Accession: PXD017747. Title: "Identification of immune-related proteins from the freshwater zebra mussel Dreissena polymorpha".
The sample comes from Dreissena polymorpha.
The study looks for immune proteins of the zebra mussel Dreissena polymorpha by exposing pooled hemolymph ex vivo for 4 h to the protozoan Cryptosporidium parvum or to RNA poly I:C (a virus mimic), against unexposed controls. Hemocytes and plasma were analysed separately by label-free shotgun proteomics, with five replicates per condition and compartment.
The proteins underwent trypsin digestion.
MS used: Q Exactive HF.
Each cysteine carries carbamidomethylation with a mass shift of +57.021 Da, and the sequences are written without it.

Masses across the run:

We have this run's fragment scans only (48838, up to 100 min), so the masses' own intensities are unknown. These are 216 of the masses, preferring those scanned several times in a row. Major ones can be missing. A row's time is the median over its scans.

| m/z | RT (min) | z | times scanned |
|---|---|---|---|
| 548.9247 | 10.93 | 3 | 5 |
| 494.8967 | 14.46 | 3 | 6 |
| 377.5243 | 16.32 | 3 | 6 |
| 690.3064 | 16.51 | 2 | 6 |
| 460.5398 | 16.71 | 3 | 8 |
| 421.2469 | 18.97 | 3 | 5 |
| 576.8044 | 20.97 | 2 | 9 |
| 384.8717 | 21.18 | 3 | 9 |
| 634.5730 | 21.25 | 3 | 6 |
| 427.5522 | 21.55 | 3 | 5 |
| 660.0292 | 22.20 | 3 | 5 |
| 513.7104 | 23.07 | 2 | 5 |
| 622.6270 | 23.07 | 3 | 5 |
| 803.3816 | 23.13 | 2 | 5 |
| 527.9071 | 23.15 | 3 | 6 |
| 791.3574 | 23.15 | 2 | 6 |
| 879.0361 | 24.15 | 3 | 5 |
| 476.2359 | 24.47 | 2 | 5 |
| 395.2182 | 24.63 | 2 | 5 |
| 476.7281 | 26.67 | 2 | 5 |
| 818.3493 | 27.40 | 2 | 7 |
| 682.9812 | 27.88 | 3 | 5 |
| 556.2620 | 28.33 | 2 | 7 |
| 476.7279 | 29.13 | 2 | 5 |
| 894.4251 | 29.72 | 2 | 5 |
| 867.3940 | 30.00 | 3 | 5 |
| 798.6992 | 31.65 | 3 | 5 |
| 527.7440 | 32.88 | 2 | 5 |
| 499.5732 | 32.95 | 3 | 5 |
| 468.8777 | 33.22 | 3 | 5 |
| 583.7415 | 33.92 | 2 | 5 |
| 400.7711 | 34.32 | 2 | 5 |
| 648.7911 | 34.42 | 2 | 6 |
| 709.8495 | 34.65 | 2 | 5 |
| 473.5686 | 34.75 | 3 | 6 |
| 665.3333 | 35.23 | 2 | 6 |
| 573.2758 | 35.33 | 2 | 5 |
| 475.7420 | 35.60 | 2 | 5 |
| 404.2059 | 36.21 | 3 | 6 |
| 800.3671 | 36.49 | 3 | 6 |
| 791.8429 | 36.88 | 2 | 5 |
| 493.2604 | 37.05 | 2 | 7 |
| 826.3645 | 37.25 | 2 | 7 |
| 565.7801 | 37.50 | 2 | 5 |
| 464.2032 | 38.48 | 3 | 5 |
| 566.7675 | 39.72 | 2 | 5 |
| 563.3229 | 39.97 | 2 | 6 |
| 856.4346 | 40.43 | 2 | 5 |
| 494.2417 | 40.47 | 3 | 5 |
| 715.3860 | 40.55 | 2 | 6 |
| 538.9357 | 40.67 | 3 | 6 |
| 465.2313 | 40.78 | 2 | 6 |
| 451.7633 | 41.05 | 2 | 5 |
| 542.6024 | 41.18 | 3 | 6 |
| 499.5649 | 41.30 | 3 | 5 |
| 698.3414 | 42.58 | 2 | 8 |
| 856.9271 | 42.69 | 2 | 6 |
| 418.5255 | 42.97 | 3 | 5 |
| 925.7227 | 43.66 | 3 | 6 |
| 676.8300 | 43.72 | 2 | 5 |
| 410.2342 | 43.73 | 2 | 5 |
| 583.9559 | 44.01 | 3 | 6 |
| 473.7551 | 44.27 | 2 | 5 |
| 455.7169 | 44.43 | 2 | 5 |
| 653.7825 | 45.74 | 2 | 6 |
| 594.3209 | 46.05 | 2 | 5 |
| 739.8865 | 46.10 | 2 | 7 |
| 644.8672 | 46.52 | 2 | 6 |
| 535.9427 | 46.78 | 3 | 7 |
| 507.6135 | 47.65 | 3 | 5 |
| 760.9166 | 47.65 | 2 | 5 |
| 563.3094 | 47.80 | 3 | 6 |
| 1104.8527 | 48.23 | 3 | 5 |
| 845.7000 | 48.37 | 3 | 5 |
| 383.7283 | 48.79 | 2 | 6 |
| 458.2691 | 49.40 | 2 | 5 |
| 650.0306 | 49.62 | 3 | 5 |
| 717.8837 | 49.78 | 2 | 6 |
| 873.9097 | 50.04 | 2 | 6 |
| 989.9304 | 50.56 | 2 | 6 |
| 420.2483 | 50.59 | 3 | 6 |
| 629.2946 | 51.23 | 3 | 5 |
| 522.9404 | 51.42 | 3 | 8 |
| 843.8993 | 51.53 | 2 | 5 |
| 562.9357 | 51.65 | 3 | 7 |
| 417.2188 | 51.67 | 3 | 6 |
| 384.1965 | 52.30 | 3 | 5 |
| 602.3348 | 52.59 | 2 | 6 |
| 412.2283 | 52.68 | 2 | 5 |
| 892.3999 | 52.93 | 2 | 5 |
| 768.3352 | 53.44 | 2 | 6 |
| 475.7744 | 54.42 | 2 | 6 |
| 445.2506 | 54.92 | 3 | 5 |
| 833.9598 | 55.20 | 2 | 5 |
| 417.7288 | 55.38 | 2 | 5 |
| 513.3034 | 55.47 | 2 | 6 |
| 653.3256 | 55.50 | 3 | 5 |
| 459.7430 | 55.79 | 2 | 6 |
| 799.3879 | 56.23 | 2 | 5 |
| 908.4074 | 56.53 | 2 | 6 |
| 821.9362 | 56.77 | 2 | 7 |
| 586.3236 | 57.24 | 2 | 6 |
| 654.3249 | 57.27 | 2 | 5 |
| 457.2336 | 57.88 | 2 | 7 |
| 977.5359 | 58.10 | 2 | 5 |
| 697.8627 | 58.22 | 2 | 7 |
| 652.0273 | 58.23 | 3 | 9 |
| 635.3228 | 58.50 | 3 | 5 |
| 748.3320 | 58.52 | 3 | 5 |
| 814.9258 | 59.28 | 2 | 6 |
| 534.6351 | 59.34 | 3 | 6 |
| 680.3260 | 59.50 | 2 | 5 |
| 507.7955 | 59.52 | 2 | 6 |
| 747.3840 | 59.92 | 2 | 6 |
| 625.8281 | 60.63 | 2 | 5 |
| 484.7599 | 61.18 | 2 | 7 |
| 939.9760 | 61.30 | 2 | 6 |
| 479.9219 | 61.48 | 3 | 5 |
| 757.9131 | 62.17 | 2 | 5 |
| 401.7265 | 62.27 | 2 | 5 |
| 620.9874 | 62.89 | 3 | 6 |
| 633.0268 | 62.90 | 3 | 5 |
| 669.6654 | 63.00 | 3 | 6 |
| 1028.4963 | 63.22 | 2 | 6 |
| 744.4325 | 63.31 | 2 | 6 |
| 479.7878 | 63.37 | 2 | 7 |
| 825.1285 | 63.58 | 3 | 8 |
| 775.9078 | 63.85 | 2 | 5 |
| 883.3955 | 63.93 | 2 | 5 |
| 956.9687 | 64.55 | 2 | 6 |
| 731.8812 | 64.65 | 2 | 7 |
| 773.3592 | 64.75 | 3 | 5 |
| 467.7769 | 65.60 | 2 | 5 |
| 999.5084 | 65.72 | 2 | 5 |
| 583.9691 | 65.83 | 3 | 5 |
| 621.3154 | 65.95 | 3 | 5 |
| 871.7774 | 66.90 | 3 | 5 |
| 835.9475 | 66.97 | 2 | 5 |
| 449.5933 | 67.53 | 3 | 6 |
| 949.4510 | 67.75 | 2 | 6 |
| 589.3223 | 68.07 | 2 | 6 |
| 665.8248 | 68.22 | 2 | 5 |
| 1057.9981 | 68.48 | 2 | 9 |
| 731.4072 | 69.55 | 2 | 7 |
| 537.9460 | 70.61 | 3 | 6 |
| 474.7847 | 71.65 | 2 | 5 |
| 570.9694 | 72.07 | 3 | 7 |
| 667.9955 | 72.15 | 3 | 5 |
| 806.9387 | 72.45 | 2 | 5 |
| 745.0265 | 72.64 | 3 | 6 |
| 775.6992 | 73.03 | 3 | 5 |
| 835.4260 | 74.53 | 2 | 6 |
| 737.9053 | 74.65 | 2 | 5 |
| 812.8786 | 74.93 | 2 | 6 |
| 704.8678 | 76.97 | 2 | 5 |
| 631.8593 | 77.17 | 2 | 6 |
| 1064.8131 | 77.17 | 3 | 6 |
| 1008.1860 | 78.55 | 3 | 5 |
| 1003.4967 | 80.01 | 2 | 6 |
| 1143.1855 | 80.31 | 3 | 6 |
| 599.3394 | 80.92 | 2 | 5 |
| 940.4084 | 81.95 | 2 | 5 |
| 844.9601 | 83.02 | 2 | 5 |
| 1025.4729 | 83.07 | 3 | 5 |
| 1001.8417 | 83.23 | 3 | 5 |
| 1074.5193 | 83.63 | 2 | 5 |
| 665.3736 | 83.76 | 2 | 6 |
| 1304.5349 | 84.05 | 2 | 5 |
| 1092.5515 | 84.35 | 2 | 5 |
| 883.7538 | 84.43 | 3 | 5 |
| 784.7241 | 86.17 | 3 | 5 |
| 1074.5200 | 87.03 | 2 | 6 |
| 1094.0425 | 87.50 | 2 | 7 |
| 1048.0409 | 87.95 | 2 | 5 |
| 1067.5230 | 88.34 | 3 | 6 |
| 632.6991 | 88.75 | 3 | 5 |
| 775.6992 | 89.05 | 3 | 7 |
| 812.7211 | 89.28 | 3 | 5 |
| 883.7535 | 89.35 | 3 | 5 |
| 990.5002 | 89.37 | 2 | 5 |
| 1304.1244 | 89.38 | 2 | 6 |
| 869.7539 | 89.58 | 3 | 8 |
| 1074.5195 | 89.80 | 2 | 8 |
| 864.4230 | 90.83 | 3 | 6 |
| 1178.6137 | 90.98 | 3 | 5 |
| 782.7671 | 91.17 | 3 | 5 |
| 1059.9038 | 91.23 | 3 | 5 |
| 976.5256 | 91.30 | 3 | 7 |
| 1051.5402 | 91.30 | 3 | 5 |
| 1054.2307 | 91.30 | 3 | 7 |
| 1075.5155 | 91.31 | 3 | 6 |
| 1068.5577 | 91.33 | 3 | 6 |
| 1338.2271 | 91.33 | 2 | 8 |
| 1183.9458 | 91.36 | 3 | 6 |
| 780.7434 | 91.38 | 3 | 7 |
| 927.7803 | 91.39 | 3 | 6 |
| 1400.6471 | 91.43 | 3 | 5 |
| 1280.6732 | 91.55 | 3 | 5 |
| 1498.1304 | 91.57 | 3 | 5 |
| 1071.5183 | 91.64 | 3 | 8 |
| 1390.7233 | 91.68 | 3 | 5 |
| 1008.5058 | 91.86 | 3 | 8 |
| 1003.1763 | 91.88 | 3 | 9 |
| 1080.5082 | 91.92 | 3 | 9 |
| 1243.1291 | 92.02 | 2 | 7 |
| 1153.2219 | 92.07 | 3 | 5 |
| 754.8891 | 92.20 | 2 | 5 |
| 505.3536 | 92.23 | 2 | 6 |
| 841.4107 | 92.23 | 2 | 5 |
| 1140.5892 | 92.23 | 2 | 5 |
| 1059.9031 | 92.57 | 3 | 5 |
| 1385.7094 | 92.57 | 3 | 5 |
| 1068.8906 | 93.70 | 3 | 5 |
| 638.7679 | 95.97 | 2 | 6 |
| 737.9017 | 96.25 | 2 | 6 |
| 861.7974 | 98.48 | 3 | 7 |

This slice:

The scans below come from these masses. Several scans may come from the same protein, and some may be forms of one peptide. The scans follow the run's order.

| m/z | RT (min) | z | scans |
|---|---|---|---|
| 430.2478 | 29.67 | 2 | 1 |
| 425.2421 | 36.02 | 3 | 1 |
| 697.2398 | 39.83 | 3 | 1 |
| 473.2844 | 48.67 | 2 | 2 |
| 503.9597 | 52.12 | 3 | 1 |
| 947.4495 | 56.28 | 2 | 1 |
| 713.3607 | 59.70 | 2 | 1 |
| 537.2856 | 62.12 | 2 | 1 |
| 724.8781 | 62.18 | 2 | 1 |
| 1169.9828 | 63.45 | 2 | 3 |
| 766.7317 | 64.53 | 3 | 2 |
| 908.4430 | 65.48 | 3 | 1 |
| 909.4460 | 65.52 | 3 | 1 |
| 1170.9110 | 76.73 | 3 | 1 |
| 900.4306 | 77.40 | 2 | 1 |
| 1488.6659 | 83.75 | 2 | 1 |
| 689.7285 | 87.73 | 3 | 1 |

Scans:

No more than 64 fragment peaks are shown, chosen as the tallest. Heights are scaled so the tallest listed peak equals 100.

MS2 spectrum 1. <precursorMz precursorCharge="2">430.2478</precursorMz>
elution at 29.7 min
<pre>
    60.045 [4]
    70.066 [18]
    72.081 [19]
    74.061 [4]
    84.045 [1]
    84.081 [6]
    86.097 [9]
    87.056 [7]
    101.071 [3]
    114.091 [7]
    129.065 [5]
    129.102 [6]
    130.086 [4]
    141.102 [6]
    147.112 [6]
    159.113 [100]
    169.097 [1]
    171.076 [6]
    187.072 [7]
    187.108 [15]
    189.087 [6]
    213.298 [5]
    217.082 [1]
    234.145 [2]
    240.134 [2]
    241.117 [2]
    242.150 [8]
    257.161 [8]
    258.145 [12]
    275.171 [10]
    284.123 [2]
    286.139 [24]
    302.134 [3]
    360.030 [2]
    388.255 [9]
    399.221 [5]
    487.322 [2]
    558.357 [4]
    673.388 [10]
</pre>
Assignments:
* 147.112 = y1
* 275.171 = y2
* 388.255 = y3
* 487.322 = y4
* 558.357 = y5
* 673.388 = y6
* 187.108 = b2
* 302.134 = b3
* 129.102 = y1-H2O
* 130.086 = y1-NH3
* 257.161 = y2-H2O
* 258.145 = y2-NH3
* 169.097 = b2-H2O
* 284.123 = b3-H2O
* 60.045 = a1
* 159.113 = a2
* 187.072 = int(DA)
* 242.150 = int(IQ)
* 286.139 = int(VDA)
* 399.221 = int(DAVI)
* 72.081 = imm V
* 84.045 = imm Q-NH3
* 84.081 = imm K-NH3
* 86.097 = imm L/I
* 101.071 = imm Q
Sequence: SVDAVIQK
Probability: 99%
From: C3/C5 convertase (DPMN_146188, A0A9D4F7F5)

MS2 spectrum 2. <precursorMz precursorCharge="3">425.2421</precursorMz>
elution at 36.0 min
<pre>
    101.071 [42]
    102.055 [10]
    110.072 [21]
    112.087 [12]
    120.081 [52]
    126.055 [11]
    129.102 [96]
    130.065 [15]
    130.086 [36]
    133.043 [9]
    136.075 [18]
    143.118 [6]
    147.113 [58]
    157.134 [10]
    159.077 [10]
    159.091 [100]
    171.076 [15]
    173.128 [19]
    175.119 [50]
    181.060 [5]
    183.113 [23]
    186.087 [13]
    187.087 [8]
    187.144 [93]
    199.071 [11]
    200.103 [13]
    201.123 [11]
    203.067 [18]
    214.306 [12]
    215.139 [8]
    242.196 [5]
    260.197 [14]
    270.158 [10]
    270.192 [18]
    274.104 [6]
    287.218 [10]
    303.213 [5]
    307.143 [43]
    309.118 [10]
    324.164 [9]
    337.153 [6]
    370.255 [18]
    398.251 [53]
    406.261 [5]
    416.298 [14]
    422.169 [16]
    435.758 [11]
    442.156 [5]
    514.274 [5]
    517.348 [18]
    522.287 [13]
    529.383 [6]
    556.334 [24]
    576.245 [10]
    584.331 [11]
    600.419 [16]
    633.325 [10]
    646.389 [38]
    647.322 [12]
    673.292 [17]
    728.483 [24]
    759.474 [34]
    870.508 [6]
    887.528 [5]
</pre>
Assignments:
* 175.119 = y1
* 303.213 = y2
* 416.298 = y3
* 517.348 = y4
* 646.389 = y5
* 759.474 = y6
* 887.528 = y7
* 201.123 = b2
* 870.508 = y7-NH3
* 435.758 = y7-NH3++
* 183.113 = b2-H2O
* 173.128 = a2
* 101.071 = imm Q
* 102.055 = imm E
* 112.087 = imm R-NH3
Sequence: ISDAQIETLKR
Probability: 99%
From: Prefoldin subunit 1 (DPMN_032746, A0A9D4M5N2)

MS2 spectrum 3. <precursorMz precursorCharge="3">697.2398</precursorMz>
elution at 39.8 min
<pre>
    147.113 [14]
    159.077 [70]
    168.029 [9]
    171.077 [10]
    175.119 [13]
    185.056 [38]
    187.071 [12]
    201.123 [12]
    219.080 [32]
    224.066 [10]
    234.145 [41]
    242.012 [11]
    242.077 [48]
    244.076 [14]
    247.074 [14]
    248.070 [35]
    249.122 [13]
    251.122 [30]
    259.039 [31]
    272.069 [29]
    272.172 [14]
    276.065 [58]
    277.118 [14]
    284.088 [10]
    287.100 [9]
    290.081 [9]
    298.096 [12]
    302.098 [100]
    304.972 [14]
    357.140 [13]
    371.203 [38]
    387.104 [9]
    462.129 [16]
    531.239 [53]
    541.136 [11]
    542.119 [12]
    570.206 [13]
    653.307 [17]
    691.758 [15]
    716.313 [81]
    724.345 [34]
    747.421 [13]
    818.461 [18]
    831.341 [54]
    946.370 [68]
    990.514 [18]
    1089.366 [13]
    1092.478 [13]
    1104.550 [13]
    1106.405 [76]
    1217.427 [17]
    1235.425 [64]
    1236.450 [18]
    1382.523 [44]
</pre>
Assignments:
* 147.113 = y1
* 234.145 = y2
* 371.203 = y3
* 531.239 = y4
* 716.313 = y6
* 831.341 = y7
* 946.370 = y8
* 1106.405 = y9
* 1235.425 = y10
* 1382.523 = y11
* 691.758 = y11++
* 276.065 = b2
* 462.129 = b4
* 1089.366 = y9-NH3
* 1217.427 = y10-H2O
* 248.070 = a2
* 159.077 = int(GE-CO)
* 187.071 = int(GE)
* 219.080 = int(DM-CO)
* 247.074 = int(DM)
* 249.122 = int(FE-CO)
* 272.069 = int(EC-H2O)
* 277.118 = int(FE)
* 284.088 = int(GED-H2O)
* 290.081 = int(EC)
* 298.096 = int(CH)
* 302.098 = int(GED)
Sequence: DCGEDMFECDDGQCHSK
Probability: 99%
From: C3/C5 convertase (DPMN_146188, A0A9D4F7F5)

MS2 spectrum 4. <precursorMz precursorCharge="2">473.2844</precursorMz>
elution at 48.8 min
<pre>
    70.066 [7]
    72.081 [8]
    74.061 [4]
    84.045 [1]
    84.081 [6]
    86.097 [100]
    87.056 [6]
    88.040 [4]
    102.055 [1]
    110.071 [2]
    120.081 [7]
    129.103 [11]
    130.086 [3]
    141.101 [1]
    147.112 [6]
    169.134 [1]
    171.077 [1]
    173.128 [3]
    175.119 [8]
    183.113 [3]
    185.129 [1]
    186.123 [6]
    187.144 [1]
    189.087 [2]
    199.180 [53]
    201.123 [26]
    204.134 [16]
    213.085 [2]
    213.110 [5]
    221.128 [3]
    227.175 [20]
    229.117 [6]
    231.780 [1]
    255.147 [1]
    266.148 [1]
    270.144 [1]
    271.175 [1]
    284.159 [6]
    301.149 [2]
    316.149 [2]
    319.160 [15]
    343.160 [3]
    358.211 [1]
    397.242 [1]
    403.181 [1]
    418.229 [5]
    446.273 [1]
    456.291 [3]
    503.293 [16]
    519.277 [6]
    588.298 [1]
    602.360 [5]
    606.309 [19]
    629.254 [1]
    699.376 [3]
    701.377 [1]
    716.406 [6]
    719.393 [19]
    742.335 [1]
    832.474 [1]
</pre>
Assignments:
* 147.112 = y1
* 204.134 = y2
* 319.160 = y3
* 418.229 = y4
* 519.277 = y5
* 606.309 = y6
* 719.393 = y7
* 832.474 = y8
* 227.175 = b2
* 129.103 = y1-H2O
* 130.086 = y1-NH3
* 186.123 = y2-H2O
* 301.149 = y3-H2O
* 588.298 = y6-H2O
* 701.377 = y7-H2O
* 199.180 = a2
* 171.077 = int(ST-H2O)
* 173.128 = int(IS-CO)
* 183.113 = int(IS-H2O)
* 189.087 = int(ST)
* 201.123 = int(IS)
* 316.149 = int(TVD)
* 403.181 = int(STVD)
* 72.081 = imm V
* 74.061 = imm T
* 84.081 = imm K-NH3
* 86.097 = imm L/I
* 88.040 = imm D
Sequence: LLISTVDGK
Probability: 99%
From: Choice-of-anchor I domain-containing protein (DPMN_115199, A0A9D4QSF2)
Probably mixed in: DLNVGSAIR (2+), giving y1 175.119, b2 229.117, b3 343.160, y4 446.273, y5 503.293, y6 602.360, y7 716.406

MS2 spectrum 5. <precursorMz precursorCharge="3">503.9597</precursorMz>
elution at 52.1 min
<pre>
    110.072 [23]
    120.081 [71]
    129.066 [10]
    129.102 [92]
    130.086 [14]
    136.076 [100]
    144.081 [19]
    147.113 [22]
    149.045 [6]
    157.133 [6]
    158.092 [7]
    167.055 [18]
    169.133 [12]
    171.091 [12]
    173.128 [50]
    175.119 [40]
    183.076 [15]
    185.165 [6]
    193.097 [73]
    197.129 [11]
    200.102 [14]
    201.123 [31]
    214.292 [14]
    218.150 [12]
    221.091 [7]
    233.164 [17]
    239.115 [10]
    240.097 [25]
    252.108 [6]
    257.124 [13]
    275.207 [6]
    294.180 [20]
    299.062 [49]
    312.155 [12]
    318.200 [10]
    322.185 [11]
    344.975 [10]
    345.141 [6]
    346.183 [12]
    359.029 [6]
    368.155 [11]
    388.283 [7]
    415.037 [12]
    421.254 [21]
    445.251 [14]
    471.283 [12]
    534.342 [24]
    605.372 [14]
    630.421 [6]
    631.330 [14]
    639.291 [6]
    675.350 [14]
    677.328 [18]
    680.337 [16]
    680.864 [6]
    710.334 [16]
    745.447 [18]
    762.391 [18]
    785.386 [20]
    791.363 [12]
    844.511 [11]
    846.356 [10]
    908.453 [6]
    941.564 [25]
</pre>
Assignments:
* 147.113 = y1
* 275.207 = y2
* 630.421 = y5
* 745.447 = y6
* 844.511 = y7
* 941.564 = y8
* 471.283 = y8++
* 200.102 = b2
* 129.102 = y1-H2O
* 130.086 = y1-NH3
* 183.076 = b2-NH3
Sequence: AQQQLPVDLELKK
Probability: 90%
From: Prefoldin subunit 1 (DPMN_032746, A0A9D4M5N2)

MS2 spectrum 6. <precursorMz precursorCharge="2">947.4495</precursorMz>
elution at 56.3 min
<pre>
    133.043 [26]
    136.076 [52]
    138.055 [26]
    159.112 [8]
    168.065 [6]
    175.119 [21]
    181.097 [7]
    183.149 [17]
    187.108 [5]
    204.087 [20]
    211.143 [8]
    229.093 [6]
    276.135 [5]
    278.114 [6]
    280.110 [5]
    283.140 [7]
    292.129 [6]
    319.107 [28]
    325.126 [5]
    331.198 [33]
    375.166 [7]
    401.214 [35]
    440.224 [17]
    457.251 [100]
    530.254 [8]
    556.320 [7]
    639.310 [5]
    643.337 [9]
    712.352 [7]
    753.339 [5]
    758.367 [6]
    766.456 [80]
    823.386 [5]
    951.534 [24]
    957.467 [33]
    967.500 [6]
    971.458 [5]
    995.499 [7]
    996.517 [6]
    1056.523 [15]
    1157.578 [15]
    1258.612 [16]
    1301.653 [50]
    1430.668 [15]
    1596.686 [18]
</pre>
Assignments:
* 175.119 = y1
* 401.214 = y3
* 530.254 = y4
* 643.337 = y5
* 758.367 = y6
* 957.467 = y8
* 1056.523 = y9
* 1157.578 = y10
* 1258.612 = y11
* 1430.668 = y13
* 187.108 = b2
* 159.112 = a2
* 136.076 = imm Y
Sequence: SVYNGDTTVAQDLEPER
Probability: 99%
From: Choice-of-anchor I domain-containing protein (DPMN_115199, A0A9D4QSF2)

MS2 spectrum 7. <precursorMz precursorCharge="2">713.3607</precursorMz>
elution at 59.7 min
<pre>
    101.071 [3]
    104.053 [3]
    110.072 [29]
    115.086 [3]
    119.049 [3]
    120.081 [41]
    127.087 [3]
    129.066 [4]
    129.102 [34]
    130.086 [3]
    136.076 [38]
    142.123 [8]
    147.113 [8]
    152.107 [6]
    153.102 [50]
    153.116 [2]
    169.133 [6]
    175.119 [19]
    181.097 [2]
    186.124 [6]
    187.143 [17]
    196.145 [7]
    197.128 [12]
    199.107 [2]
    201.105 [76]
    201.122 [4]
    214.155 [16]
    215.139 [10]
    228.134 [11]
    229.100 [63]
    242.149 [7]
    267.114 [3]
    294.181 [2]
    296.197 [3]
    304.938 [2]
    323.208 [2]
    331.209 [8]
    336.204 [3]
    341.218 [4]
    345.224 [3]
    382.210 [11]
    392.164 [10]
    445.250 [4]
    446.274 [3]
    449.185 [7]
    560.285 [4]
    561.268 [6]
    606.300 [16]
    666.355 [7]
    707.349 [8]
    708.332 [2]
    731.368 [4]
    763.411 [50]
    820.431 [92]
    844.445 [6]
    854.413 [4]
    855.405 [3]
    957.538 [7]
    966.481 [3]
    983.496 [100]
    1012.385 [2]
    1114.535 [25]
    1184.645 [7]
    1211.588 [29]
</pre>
Assignments:
* 175.119 = y1
* 345.224 = y3
* 446.274 = y4
* 666.355 = y6
* 763.411 = y7
* 382.210 = y7++
* 820.431 = y8
* 983.496 = y9
* 1114.535 = y10
* 1211.588 = y11
* 215.139 = b2
* 606.300 = b5
* 197.128 = b2-H2O
* 294.181 = b3-H2O
* 187.143 = a2
* 181.097 = int(TP-H2O)
* 199.107 = int(TP)
* 201.105 = int(PM-CO)
* 229.100 = int(PM)
* 392.164 = int(PMY)
* 449.185 = int(PMYG)
* 104.053 = imm M
* 136.076 = imm Y
Sequence: LTPMYGPGYTGLR
Probability: 99%
From: ubiquitinyl hydrolase 1 (DPMN_125927, A0A9D4GZ72)

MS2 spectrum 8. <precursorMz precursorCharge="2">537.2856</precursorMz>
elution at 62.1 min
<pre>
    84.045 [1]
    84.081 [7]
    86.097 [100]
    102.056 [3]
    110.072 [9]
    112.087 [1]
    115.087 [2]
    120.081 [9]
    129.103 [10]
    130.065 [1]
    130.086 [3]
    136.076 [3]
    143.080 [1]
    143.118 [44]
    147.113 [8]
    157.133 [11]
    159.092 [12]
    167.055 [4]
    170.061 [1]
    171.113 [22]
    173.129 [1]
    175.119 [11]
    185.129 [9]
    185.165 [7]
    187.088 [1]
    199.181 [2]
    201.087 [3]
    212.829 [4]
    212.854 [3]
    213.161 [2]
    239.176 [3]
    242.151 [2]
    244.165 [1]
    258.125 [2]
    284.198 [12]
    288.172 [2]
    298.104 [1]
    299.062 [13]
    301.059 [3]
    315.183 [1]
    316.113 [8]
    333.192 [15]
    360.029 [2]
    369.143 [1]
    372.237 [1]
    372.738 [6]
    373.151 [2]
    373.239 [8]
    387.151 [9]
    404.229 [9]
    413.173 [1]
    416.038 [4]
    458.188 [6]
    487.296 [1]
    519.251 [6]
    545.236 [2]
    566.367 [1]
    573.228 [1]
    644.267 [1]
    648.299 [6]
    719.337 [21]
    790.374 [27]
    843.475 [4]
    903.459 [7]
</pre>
Assignments:
* 147.113 = y1
* 333.192 = y2
* 404.229 = y3
* 519.251 = y4
* 648.299 = y5
* 719.337 = y6
* 790.374 = y7
* 903.459 = y8
* 171.113 = b2
* 284.198 = b3
* 129.103 = y1-H2O
* 130.086 = y1-NH3
* 315.183 = y2-H2O
* 143.118 = a2
* 115.087 = int(AA-CO)
* 143.080 = int(AA)
* 157.133 = int(LA-CO)
* 185.129 = int(LA)
* 201.087 = int(AE)
* 258.125 = int(AW)
* 298.104 = int(AED-H2O)
* 316.113 = int(AED)
* 373.151 = int(DAW)
* 387.151 = int(AAED)
* 84.045 = imm E-H2O
* 84.081 = imm K-NH3
* 86.097 = imm L/I
* 102.056 = imm E
* 159.092 = imm W
Sequence: GLLAAEDAWK
Probability: 99%
From: ubiquitinyl hydrolase 1 (DPMN_125927, A0A9D4GZ72)

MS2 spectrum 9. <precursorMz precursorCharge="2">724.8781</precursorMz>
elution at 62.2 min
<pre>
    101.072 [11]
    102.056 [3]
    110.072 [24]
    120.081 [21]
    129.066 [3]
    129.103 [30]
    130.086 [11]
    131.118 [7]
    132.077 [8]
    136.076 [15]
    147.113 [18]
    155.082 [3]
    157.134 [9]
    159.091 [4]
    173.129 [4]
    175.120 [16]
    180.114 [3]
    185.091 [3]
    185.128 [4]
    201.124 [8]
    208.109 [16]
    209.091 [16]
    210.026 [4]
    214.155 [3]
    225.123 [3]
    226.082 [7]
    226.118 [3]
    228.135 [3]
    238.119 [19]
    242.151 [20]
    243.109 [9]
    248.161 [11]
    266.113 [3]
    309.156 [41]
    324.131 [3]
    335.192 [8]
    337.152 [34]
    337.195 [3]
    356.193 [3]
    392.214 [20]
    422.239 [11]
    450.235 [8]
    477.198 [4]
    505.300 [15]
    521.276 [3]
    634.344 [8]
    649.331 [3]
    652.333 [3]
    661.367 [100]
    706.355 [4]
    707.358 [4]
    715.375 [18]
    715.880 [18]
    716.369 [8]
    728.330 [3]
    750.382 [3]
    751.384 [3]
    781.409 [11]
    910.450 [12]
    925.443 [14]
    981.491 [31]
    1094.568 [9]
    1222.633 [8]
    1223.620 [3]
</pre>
Assignments:
* 147.113 = y1
* 248.161 = y2
* 335.192 = y3
* 392.214 = y4
* 505.300 = y5
* 634.344 = y6
* 781.409 = y7
* 910.450 = y8
* 981.491 = y9
* 1094.568 = y10
* 1222.633 = y12
* 226.118 = b2
* 129.103 = y1-H2O
* 130.086 = y1-NH3
* 208.109 = b2-H2O
* 209.091 = b2-NH3
* 266.113 = b3-NH3
* 337.152 = b4-NH3
* 450.235 = b5-NH3
* 521.276 = b6-NH3
* 649.331 = b7-H2O
* 925.443 = b9-H2O
* 101.072 = a1
* 715.375 = p-H2O++
* 129.066 = int(GA)
* 155.082 = int(PG)
* 157.134 = int(AI-CO)
* 185.128 = int(AI)
* 242.151 = int(GAI)
* 477.198 = int(AEFE)
* 102.056 = imm E
* 120.081 = imm F
* 715.880 = p-H2O++ 13C
Sequence: QPGAIAEFEIGSTK isolated at M+1
Probability: 99%
From: Choice-of-anchor I domain-containing protein (DPMN_115199, A0A9D4QSF2)

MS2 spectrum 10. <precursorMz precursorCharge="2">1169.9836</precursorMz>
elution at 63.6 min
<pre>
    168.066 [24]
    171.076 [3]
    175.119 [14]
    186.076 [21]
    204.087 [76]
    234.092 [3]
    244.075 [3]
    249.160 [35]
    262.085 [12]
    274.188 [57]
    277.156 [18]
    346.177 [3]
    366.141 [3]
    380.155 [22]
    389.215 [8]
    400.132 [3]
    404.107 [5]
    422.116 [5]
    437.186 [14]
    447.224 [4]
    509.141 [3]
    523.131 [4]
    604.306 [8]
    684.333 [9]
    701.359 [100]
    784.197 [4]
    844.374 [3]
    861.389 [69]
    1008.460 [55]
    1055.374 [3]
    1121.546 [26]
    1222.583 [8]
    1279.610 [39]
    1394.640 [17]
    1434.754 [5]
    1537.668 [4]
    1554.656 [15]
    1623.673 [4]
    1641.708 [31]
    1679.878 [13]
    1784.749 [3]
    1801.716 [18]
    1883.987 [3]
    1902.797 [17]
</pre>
Assignments: -
Sequence: no confident match

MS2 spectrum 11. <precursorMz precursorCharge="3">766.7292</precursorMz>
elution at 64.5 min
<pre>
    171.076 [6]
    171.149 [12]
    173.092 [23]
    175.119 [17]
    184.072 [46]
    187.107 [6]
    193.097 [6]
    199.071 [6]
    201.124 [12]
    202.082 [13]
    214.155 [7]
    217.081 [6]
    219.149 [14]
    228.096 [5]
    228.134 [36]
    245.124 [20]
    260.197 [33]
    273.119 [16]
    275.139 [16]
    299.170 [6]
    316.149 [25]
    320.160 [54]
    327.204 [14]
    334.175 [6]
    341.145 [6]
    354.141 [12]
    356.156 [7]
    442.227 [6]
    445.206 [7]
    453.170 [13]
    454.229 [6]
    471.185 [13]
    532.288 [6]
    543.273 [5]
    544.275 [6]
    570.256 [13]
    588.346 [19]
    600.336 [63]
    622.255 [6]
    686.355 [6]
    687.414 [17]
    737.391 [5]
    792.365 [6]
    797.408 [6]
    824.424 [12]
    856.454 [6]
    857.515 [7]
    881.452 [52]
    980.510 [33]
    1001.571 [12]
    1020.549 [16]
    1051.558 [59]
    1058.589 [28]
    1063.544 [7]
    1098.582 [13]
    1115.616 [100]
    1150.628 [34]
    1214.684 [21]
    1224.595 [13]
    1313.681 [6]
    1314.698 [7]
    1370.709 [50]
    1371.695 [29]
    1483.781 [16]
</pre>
Assignments:
* 260.197 = y2
* 600.336 = y5
* 737.391 = y6
* 824.424 = y7
* 881.452 = y8
* 980.510 = y9
* 1051.558 = y10
* 1150.628 = y11
* 1313.681 = y12
* 1370.709 = y13
* 1483.781 = y14
* 202.082 = b3
* 273.119 = b4
* 797.408 = y15-H2O++
* 184.072 = b3-H2O
* 356.156 = b5-H2O
* 471.185 = b6-H2O
* 570.256 = b7-H2O
* 245.124 = a4
* 199.071 = int(TD-H2O)
* 217.081 = int(TD)
* 228.134 = int(VQ)
* 299.170 = int(QIG)
* 316.149 = int(TDV)
* 327.204 = int(VVQ)
* 334.175 = int(IGY)
* 341.145 = int(PQD)
* 442.227 = int(DVVQ)
* 454.229 = int(PQDI)
Sequence: GSGATDVVQIGYVAVGSHPQDIK
Probability: 99%
From: Choice-of-anchor I domain-containing protein (DPMN_115199, A0A9D4QSF2)
Probably mixed in: TAFVGGGSGIVGSGIVR (2+), giving b2 173.092, y1 175.119, b3 320.160, y6 588.346, y7 687.414, y9 857.515, y11 1001.571, y12 1058.589, y13 1115.616, y14 1214.684

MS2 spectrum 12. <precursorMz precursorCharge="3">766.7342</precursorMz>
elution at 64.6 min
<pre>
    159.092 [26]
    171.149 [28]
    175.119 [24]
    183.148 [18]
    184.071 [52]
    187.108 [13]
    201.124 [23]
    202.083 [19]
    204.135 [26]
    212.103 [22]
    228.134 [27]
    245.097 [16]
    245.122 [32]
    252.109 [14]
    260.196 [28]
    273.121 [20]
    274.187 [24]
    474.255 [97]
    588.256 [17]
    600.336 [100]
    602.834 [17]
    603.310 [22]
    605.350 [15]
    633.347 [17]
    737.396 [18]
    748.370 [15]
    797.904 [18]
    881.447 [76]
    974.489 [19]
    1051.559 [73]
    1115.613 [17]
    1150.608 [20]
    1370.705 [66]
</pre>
Same precursor as scan 11 and at about the same time. Shared peaks include scan 11's b4, y2, y5, y6, y8, y10, y11 and y13.
Assignments:
* 260.196 = y2
* 600.336 = y5
* 737.396 = y6
* 881.447 = y8
* 1051.559 = y10
* 1150.608 = y11
* 1370.705 = y13
* 202.083 = b3
* 273.121 = b4
* 588.256 = b7
* 797.904 = y15-NH3++
* 184.071 = b3-H2O
* 245.122 = a4
* 228.134 = int(VQ)
Sequence: GSGATDVVQIGYVAVGSHPQDIK
Probability: 90%
From: Choice-of-anchor I domain-containing protein (DPMN_115199, A0A9D4QSF2)

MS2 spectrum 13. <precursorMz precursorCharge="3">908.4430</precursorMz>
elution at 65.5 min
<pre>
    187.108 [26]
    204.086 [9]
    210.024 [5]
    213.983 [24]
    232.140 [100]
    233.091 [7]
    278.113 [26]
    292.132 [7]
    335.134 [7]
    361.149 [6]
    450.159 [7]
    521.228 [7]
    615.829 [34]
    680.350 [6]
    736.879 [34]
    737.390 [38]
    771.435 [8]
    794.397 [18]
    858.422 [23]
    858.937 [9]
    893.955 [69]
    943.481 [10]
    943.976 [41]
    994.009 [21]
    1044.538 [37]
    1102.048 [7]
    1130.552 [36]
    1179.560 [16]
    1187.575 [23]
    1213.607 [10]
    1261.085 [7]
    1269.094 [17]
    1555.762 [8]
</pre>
Assignments:
* 232.140 = y2
* 615.829 = y11++
* 680.350 = y12++
* 736.879 = y13++
* 794.397 = y14++
* 858.422 = y15++
* 893.955 = y16++
* 943.481 = y17++
* 994.009 = y18++
* 1044.538 = y19++
* 1130.552 = y21++
* 1187.575 = y22++
* 1269.094 = y23++
* 187.108 = b2
* 521.228 = b5
* 1102.048 = b20++
* 1213.607 = y11-NH3
* 278.113 = int(YN)
* 335.134 = int(YNG)
* 450.159 = int(YNGD)
Sequence: SVYNGDTTVAQDLEPERITISSDGR
Probability: 99%
From: Choice-of-anchor I domain-containing protein (DPMN_115199, A0A9D4QSF2)

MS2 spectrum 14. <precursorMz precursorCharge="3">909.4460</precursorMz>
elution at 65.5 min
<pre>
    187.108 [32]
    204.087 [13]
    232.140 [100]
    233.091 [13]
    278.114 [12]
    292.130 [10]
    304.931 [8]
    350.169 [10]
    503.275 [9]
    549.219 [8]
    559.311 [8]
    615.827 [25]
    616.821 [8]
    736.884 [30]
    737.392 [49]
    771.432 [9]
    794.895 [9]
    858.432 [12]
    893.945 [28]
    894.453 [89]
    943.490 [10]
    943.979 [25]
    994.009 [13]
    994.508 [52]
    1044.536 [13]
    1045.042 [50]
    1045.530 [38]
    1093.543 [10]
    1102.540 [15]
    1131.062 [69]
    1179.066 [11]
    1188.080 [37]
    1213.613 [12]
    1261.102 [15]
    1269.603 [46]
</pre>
Assignments:
* 232.140 = y2
* 615.827 = y11++
* 736.884 = y13++
* 858.432 = y15++
* 893.945 = y16++
* 943.490 = y17++
* 994.009 = y18++
* 1044.536 = y19++
* 1188.080 = y22++
* 1269.603 = y23++
* 187.108 = b2
* 350.169 = b3
* 1102.540 = b20++
* 1213.613 = y11-NH3
* 1179.066 = y22-H2O++
* 1261.102 = y23-NH3++
* 1093.543 = b20-H2O++
* 737.392 = y13++ 13C
* 894.453 = y16++ 13C
* 994.508 = y18++ 13C
* 1045.042 = y19++ 13C
Sequence: SVYN[+0.9840]GDTTVAQDLEPERITISSDGR isolated at M+2
Probability: 65%
Close rivals: SVYNGDTTVAQ[+0.9840]DLEPERITISSDGR isolated at M+2 (prob. 25%)
From: Choice-of-anchor I domain-containing protein (DPMN_115199, A0A9D4QSF2)

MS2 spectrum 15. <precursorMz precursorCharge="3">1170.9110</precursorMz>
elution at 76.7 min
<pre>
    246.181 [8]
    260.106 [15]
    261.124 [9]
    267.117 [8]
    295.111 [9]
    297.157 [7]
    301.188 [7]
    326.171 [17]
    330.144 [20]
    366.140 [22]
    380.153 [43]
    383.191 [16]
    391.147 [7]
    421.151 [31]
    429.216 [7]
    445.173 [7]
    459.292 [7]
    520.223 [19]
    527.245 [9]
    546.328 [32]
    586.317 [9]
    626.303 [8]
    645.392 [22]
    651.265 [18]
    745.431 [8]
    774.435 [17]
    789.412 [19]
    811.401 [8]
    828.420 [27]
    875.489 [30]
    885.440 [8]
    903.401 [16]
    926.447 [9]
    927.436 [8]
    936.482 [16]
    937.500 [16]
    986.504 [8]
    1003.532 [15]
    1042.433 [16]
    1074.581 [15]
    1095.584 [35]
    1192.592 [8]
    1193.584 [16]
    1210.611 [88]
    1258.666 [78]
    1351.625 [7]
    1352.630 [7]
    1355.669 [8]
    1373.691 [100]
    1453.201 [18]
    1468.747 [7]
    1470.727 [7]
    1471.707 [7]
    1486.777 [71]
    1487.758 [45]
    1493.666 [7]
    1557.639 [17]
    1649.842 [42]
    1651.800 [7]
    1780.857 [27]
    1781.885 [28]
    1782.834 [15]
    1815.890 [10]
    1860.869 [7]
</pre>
Assignments:
* 246.181 = y2
* 459.292 = y4
* 546.328 = y5
* 645.392 = y6
* 774.435 = y7
* 875.489 = y8
* 1003.532 = y9
* 1074.581 = y10
* 586.317 = y11++
* 1258.666 = y12
* 1373.691 = y13
* 1486.777 = y14
* 1649.842 = y15
* 1780.857 = y16
* 828.420 = b8
* 885.440 = b9
* 1095.584 = b11
* 1210.611 = b12
* 1470.727 = b14
* 1860.869 = b17
* 986.504 = y9-NH3
* 1355.669 = y13-H2O
* 1468.747 = y14-H2O
* 811.401 = b8-NH3
* 1192.592 = b12-H2O
* 1193.584 = b12-NH3
* 260.106 = int(CV)
* 261.124 = int(PY)
* 267.117 = int(MY-CO)
* 295.111 = int(MY)
* 297.157 = int(PAQ)
* 326.171 = int(PID)
* 383.191 = int(GPID)
* 391.147 = int(CVM)
* 421.151 = int(PYC)
* 520.223 = int(PYCV)
* 527.245 = int(PAQTE)
* 651.265 = int(PYCVM)
Sequence: ASGLKQNEGPIDPYCVMYLDSPAQTEVSNVVK isolated at M+1
Probability: 99%
From: C2 domain-containing protein (DPMN_127761, A0A9D4GZK6)

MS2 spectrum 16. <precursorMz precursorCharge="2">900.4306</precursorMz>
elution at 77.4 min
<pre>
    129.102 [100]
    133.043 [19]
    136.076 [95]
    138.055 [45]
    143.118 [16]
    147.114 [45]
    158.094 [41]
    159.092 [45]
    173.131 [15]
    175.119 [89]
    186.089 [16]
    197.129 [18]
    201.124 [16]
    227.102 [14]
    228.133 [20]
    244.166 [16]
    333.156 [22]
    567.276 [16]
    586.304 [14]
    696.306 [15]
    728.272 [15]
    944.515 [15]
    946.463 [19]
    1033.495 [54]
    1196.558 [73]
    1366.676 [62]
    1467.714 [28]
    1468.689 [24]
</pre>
Assignments:
* 175.119 = y1
* 567.276 = y5
* 946.463 = y8
* 1033.495 = y9
* 1196.558 = y10
* 1366.676 = y12
* 1467.714 = y13
* 186.089 = b2
* 333.156 = b3
* 586.304 = b6-H2O
* 158.094 = a2
* 136.076 = imm Y
Sequence: NAFTGLYSHLEMFGGR
Probability: 70%
Close rivals: NAFTGLYSHIEMFGGR (prob. 30%)
The I/L forms fit the peaks equally well.
From: Choice-of-anchor I domain-containing protein (DPMN_115199, A0A9D4QSF2)

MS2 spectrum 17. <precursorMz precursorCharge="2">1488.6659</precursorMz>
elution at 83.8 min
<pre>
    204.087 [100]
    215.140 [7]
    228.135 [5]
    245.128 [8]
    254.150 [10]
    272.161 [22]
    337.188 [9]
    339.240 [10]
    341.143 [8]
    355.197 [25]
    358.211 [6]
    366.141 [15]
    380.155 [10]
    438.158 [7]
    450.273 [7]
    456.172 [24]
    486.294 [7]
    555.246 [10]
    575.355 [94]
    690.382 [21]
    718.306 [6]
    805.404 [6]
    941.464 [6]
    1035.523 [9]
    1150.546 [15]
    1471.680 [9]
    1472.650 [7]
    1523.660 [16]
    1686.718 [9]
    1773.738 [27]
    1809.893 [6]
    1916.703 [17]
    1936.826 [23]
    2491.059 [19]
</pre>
Assignments:
* 575.355 = y5
* 690.382 = y6
* 805.404 = y7
* 1035.523 = y9
* 1150.546 = y10
* 1523.660 = y13
* 1686.718 = y14
* 1773.738 = y15
* 1936.826 = y16
* 2491.059 = y22
* 272.161 = b3
* 486.294 = b5
* 941.464 = b10
* 254.150 = b3-H2O
* 215.140 = int(TI)
* 245.128 = int(PF)
* 358.211 = int(PFL)
* 456.172 = int(PDGAD)
Sequence: LGTITPDGADVYSYEEDDMVDDPFLAK
Probability: 90%
From: ubiquitinyl hydrolase 1 (DPMN_125927, A0A9D4GZ72)

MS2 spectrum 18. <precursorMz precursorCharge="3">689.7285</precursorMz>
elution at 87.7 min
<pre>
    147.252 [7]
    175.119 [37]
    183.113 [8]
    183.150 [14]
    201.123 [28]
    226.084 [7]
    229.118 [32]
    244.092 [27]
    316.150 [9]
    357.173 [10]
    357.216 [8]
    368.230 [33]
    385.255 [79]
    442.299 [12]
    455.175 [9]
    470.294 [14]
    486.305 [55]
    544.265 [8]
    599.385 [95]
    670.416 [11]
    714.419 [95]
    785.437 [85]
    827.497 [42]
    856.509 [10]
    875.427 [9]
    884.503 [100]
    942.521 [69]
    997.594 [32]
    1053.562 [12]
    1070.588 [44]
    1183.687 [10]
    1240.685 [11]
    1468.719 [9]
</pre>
Assignments:
* 175.119 = y1
* 385.255 = y3
* 486.305 = y4
* 599.385 = y5
* 714.419 = y6
* 827.497 = y7
* 942.521 = y8
* 1070.588 = y9
* 1183.687 = y10
* 357.216 = b3
* 470.294 = b4
* 670.416 = b6
* 785.437 = b7
* 884.503 = b8
* 997.594 = b9
* 1240.685 = b11
* 368.230 = y3-NH3
* 1053.562 = y9-NH3
* 856.509 = a8
* 183.113 = int(IS-H2O)
* 201.123 = int(IS)
* 229.118 = int(LD)
* 244.092 = int(QD)
* 316.150 = int(DIS)
Sequence: KLDISLDVLQDLDLTPLR
Probability: 99%
From: ubiquitinyl hydrolase 1 (DPMN_125927, A0A9D4GZ72)

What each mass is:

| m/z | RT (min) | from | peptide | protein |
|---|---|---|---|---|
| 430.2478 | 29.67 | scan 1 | SVDAVIQK | C3/C5 convertase (A0A9D4F7F5) |
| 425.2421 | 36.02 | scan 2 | ISDAQIETLKR | Prefoldin subunit 1 (A0A9D4M5N2) |
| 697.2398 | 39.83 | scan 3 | DCGEDMFECDDGQCHSK | C3/C5 convertase (A0A9D4F7F5) |
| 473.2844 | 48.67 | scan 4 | LLISTVDGK | Choice-of-anchor I domain-containing protein (A0A9D4QSF2) |
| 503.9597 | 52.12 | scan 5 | AQQQLPVDLELKK | Prefoldin subunit 1 (A0A9D4M5N2) |
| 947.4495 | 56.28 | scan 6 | SVYNGDTTVAQDLEPER | Choice-of-anchor I domain-containing protein (A0A9D4QSF2) |
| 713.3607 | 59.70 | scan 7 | LTPMYGPGYTGLR | ubiquitinyl hydrolase 1 (A0A9D4GZ72) |
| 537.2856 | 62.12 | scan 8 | GLLAAEDAWK | ubiquitinyl hydrolase 1 (A0A9D4GZ72) |
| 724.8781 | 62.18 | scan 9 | QPGAIAEFEIGSTK isolated at M+1 | Choice-of-anchor I domain-containing protein (A0A9D4QSF2) |
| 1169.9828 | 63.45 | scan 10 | no label | - |
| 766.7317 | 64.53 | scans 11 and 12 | GSGATDVVQIGYVAVGSHPQDIK | Choice-of-anchor I domain-containing protein (A0A9D4QSF2) |
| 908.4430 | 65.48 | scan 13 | SVYNGDTTVAQDLEPERITISSDGR | Choice-of-anchor I domain-containing protein (A0A9D4QSF2) |
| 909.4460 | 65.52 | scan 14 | SVYN[+0.9840]GDTTVAQDLEPERITISSDGR isolated at M+2 (uncertain) | Choice-of-anchor I domain-containing protein (A0A9D4QSF2) |
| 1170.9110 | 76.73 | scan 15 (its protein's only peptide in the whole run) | ASGLKQNEGPIDPYCVMYLDSPAQTEVSNVVK isolated at M+1 | C2 domain-containing protein (A0A9D4GZK6) (rests on one peptide) |
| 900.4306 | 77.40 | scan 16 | NAFTGLYSHLEMFGGR (I or L uncertain) | Choice-of-anchor I domain-containing protein (A0A9D4QSF2) |
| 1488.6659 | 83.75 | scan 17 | LGTITPDGADVYSYEEDDMVDDPFLAK | ubiquitinyl hydrolase 1 (A0A9D4GZ72) |
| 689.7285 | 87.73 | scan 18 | KLDISLDVLQDLDLTPLR | ubiquitinyl hydrolase 1 (A0A9D4GZ72) |

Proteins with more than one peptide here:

- Scans 1 and 3: 2 peptides of C3/C5 convertase (DPMN_146188, A0A9D4F7F5). These scans cover residues 187-203 and 390-397 of its 848 residues.
- Scans 2 and 5: 2 peptides of Prefoldin subunit 1 (DPMN_032746, A0A9D4M5N2). These scans cover residues 6-18 and 36-46 of its 130 residues.
- Scans 4, 6, 9, 11, 12, 13, 14 and 16: 6 peptides of Choice-of-anchor I domain-containing protein (DPMN_115199, A0A9D4QSF2). These scans cover residues 133-155, 228-252, 312-325 and 378-402 of its 504 residues.
- Scans 7, 8, 17 and 18: 4 peptides of ubiquitinyl hydrolase 1 (DPMN_125927, A0A9D4GZ72). These scans cover residues 258-267, 357-383, 426-438 and 691-708 of its 780 residues.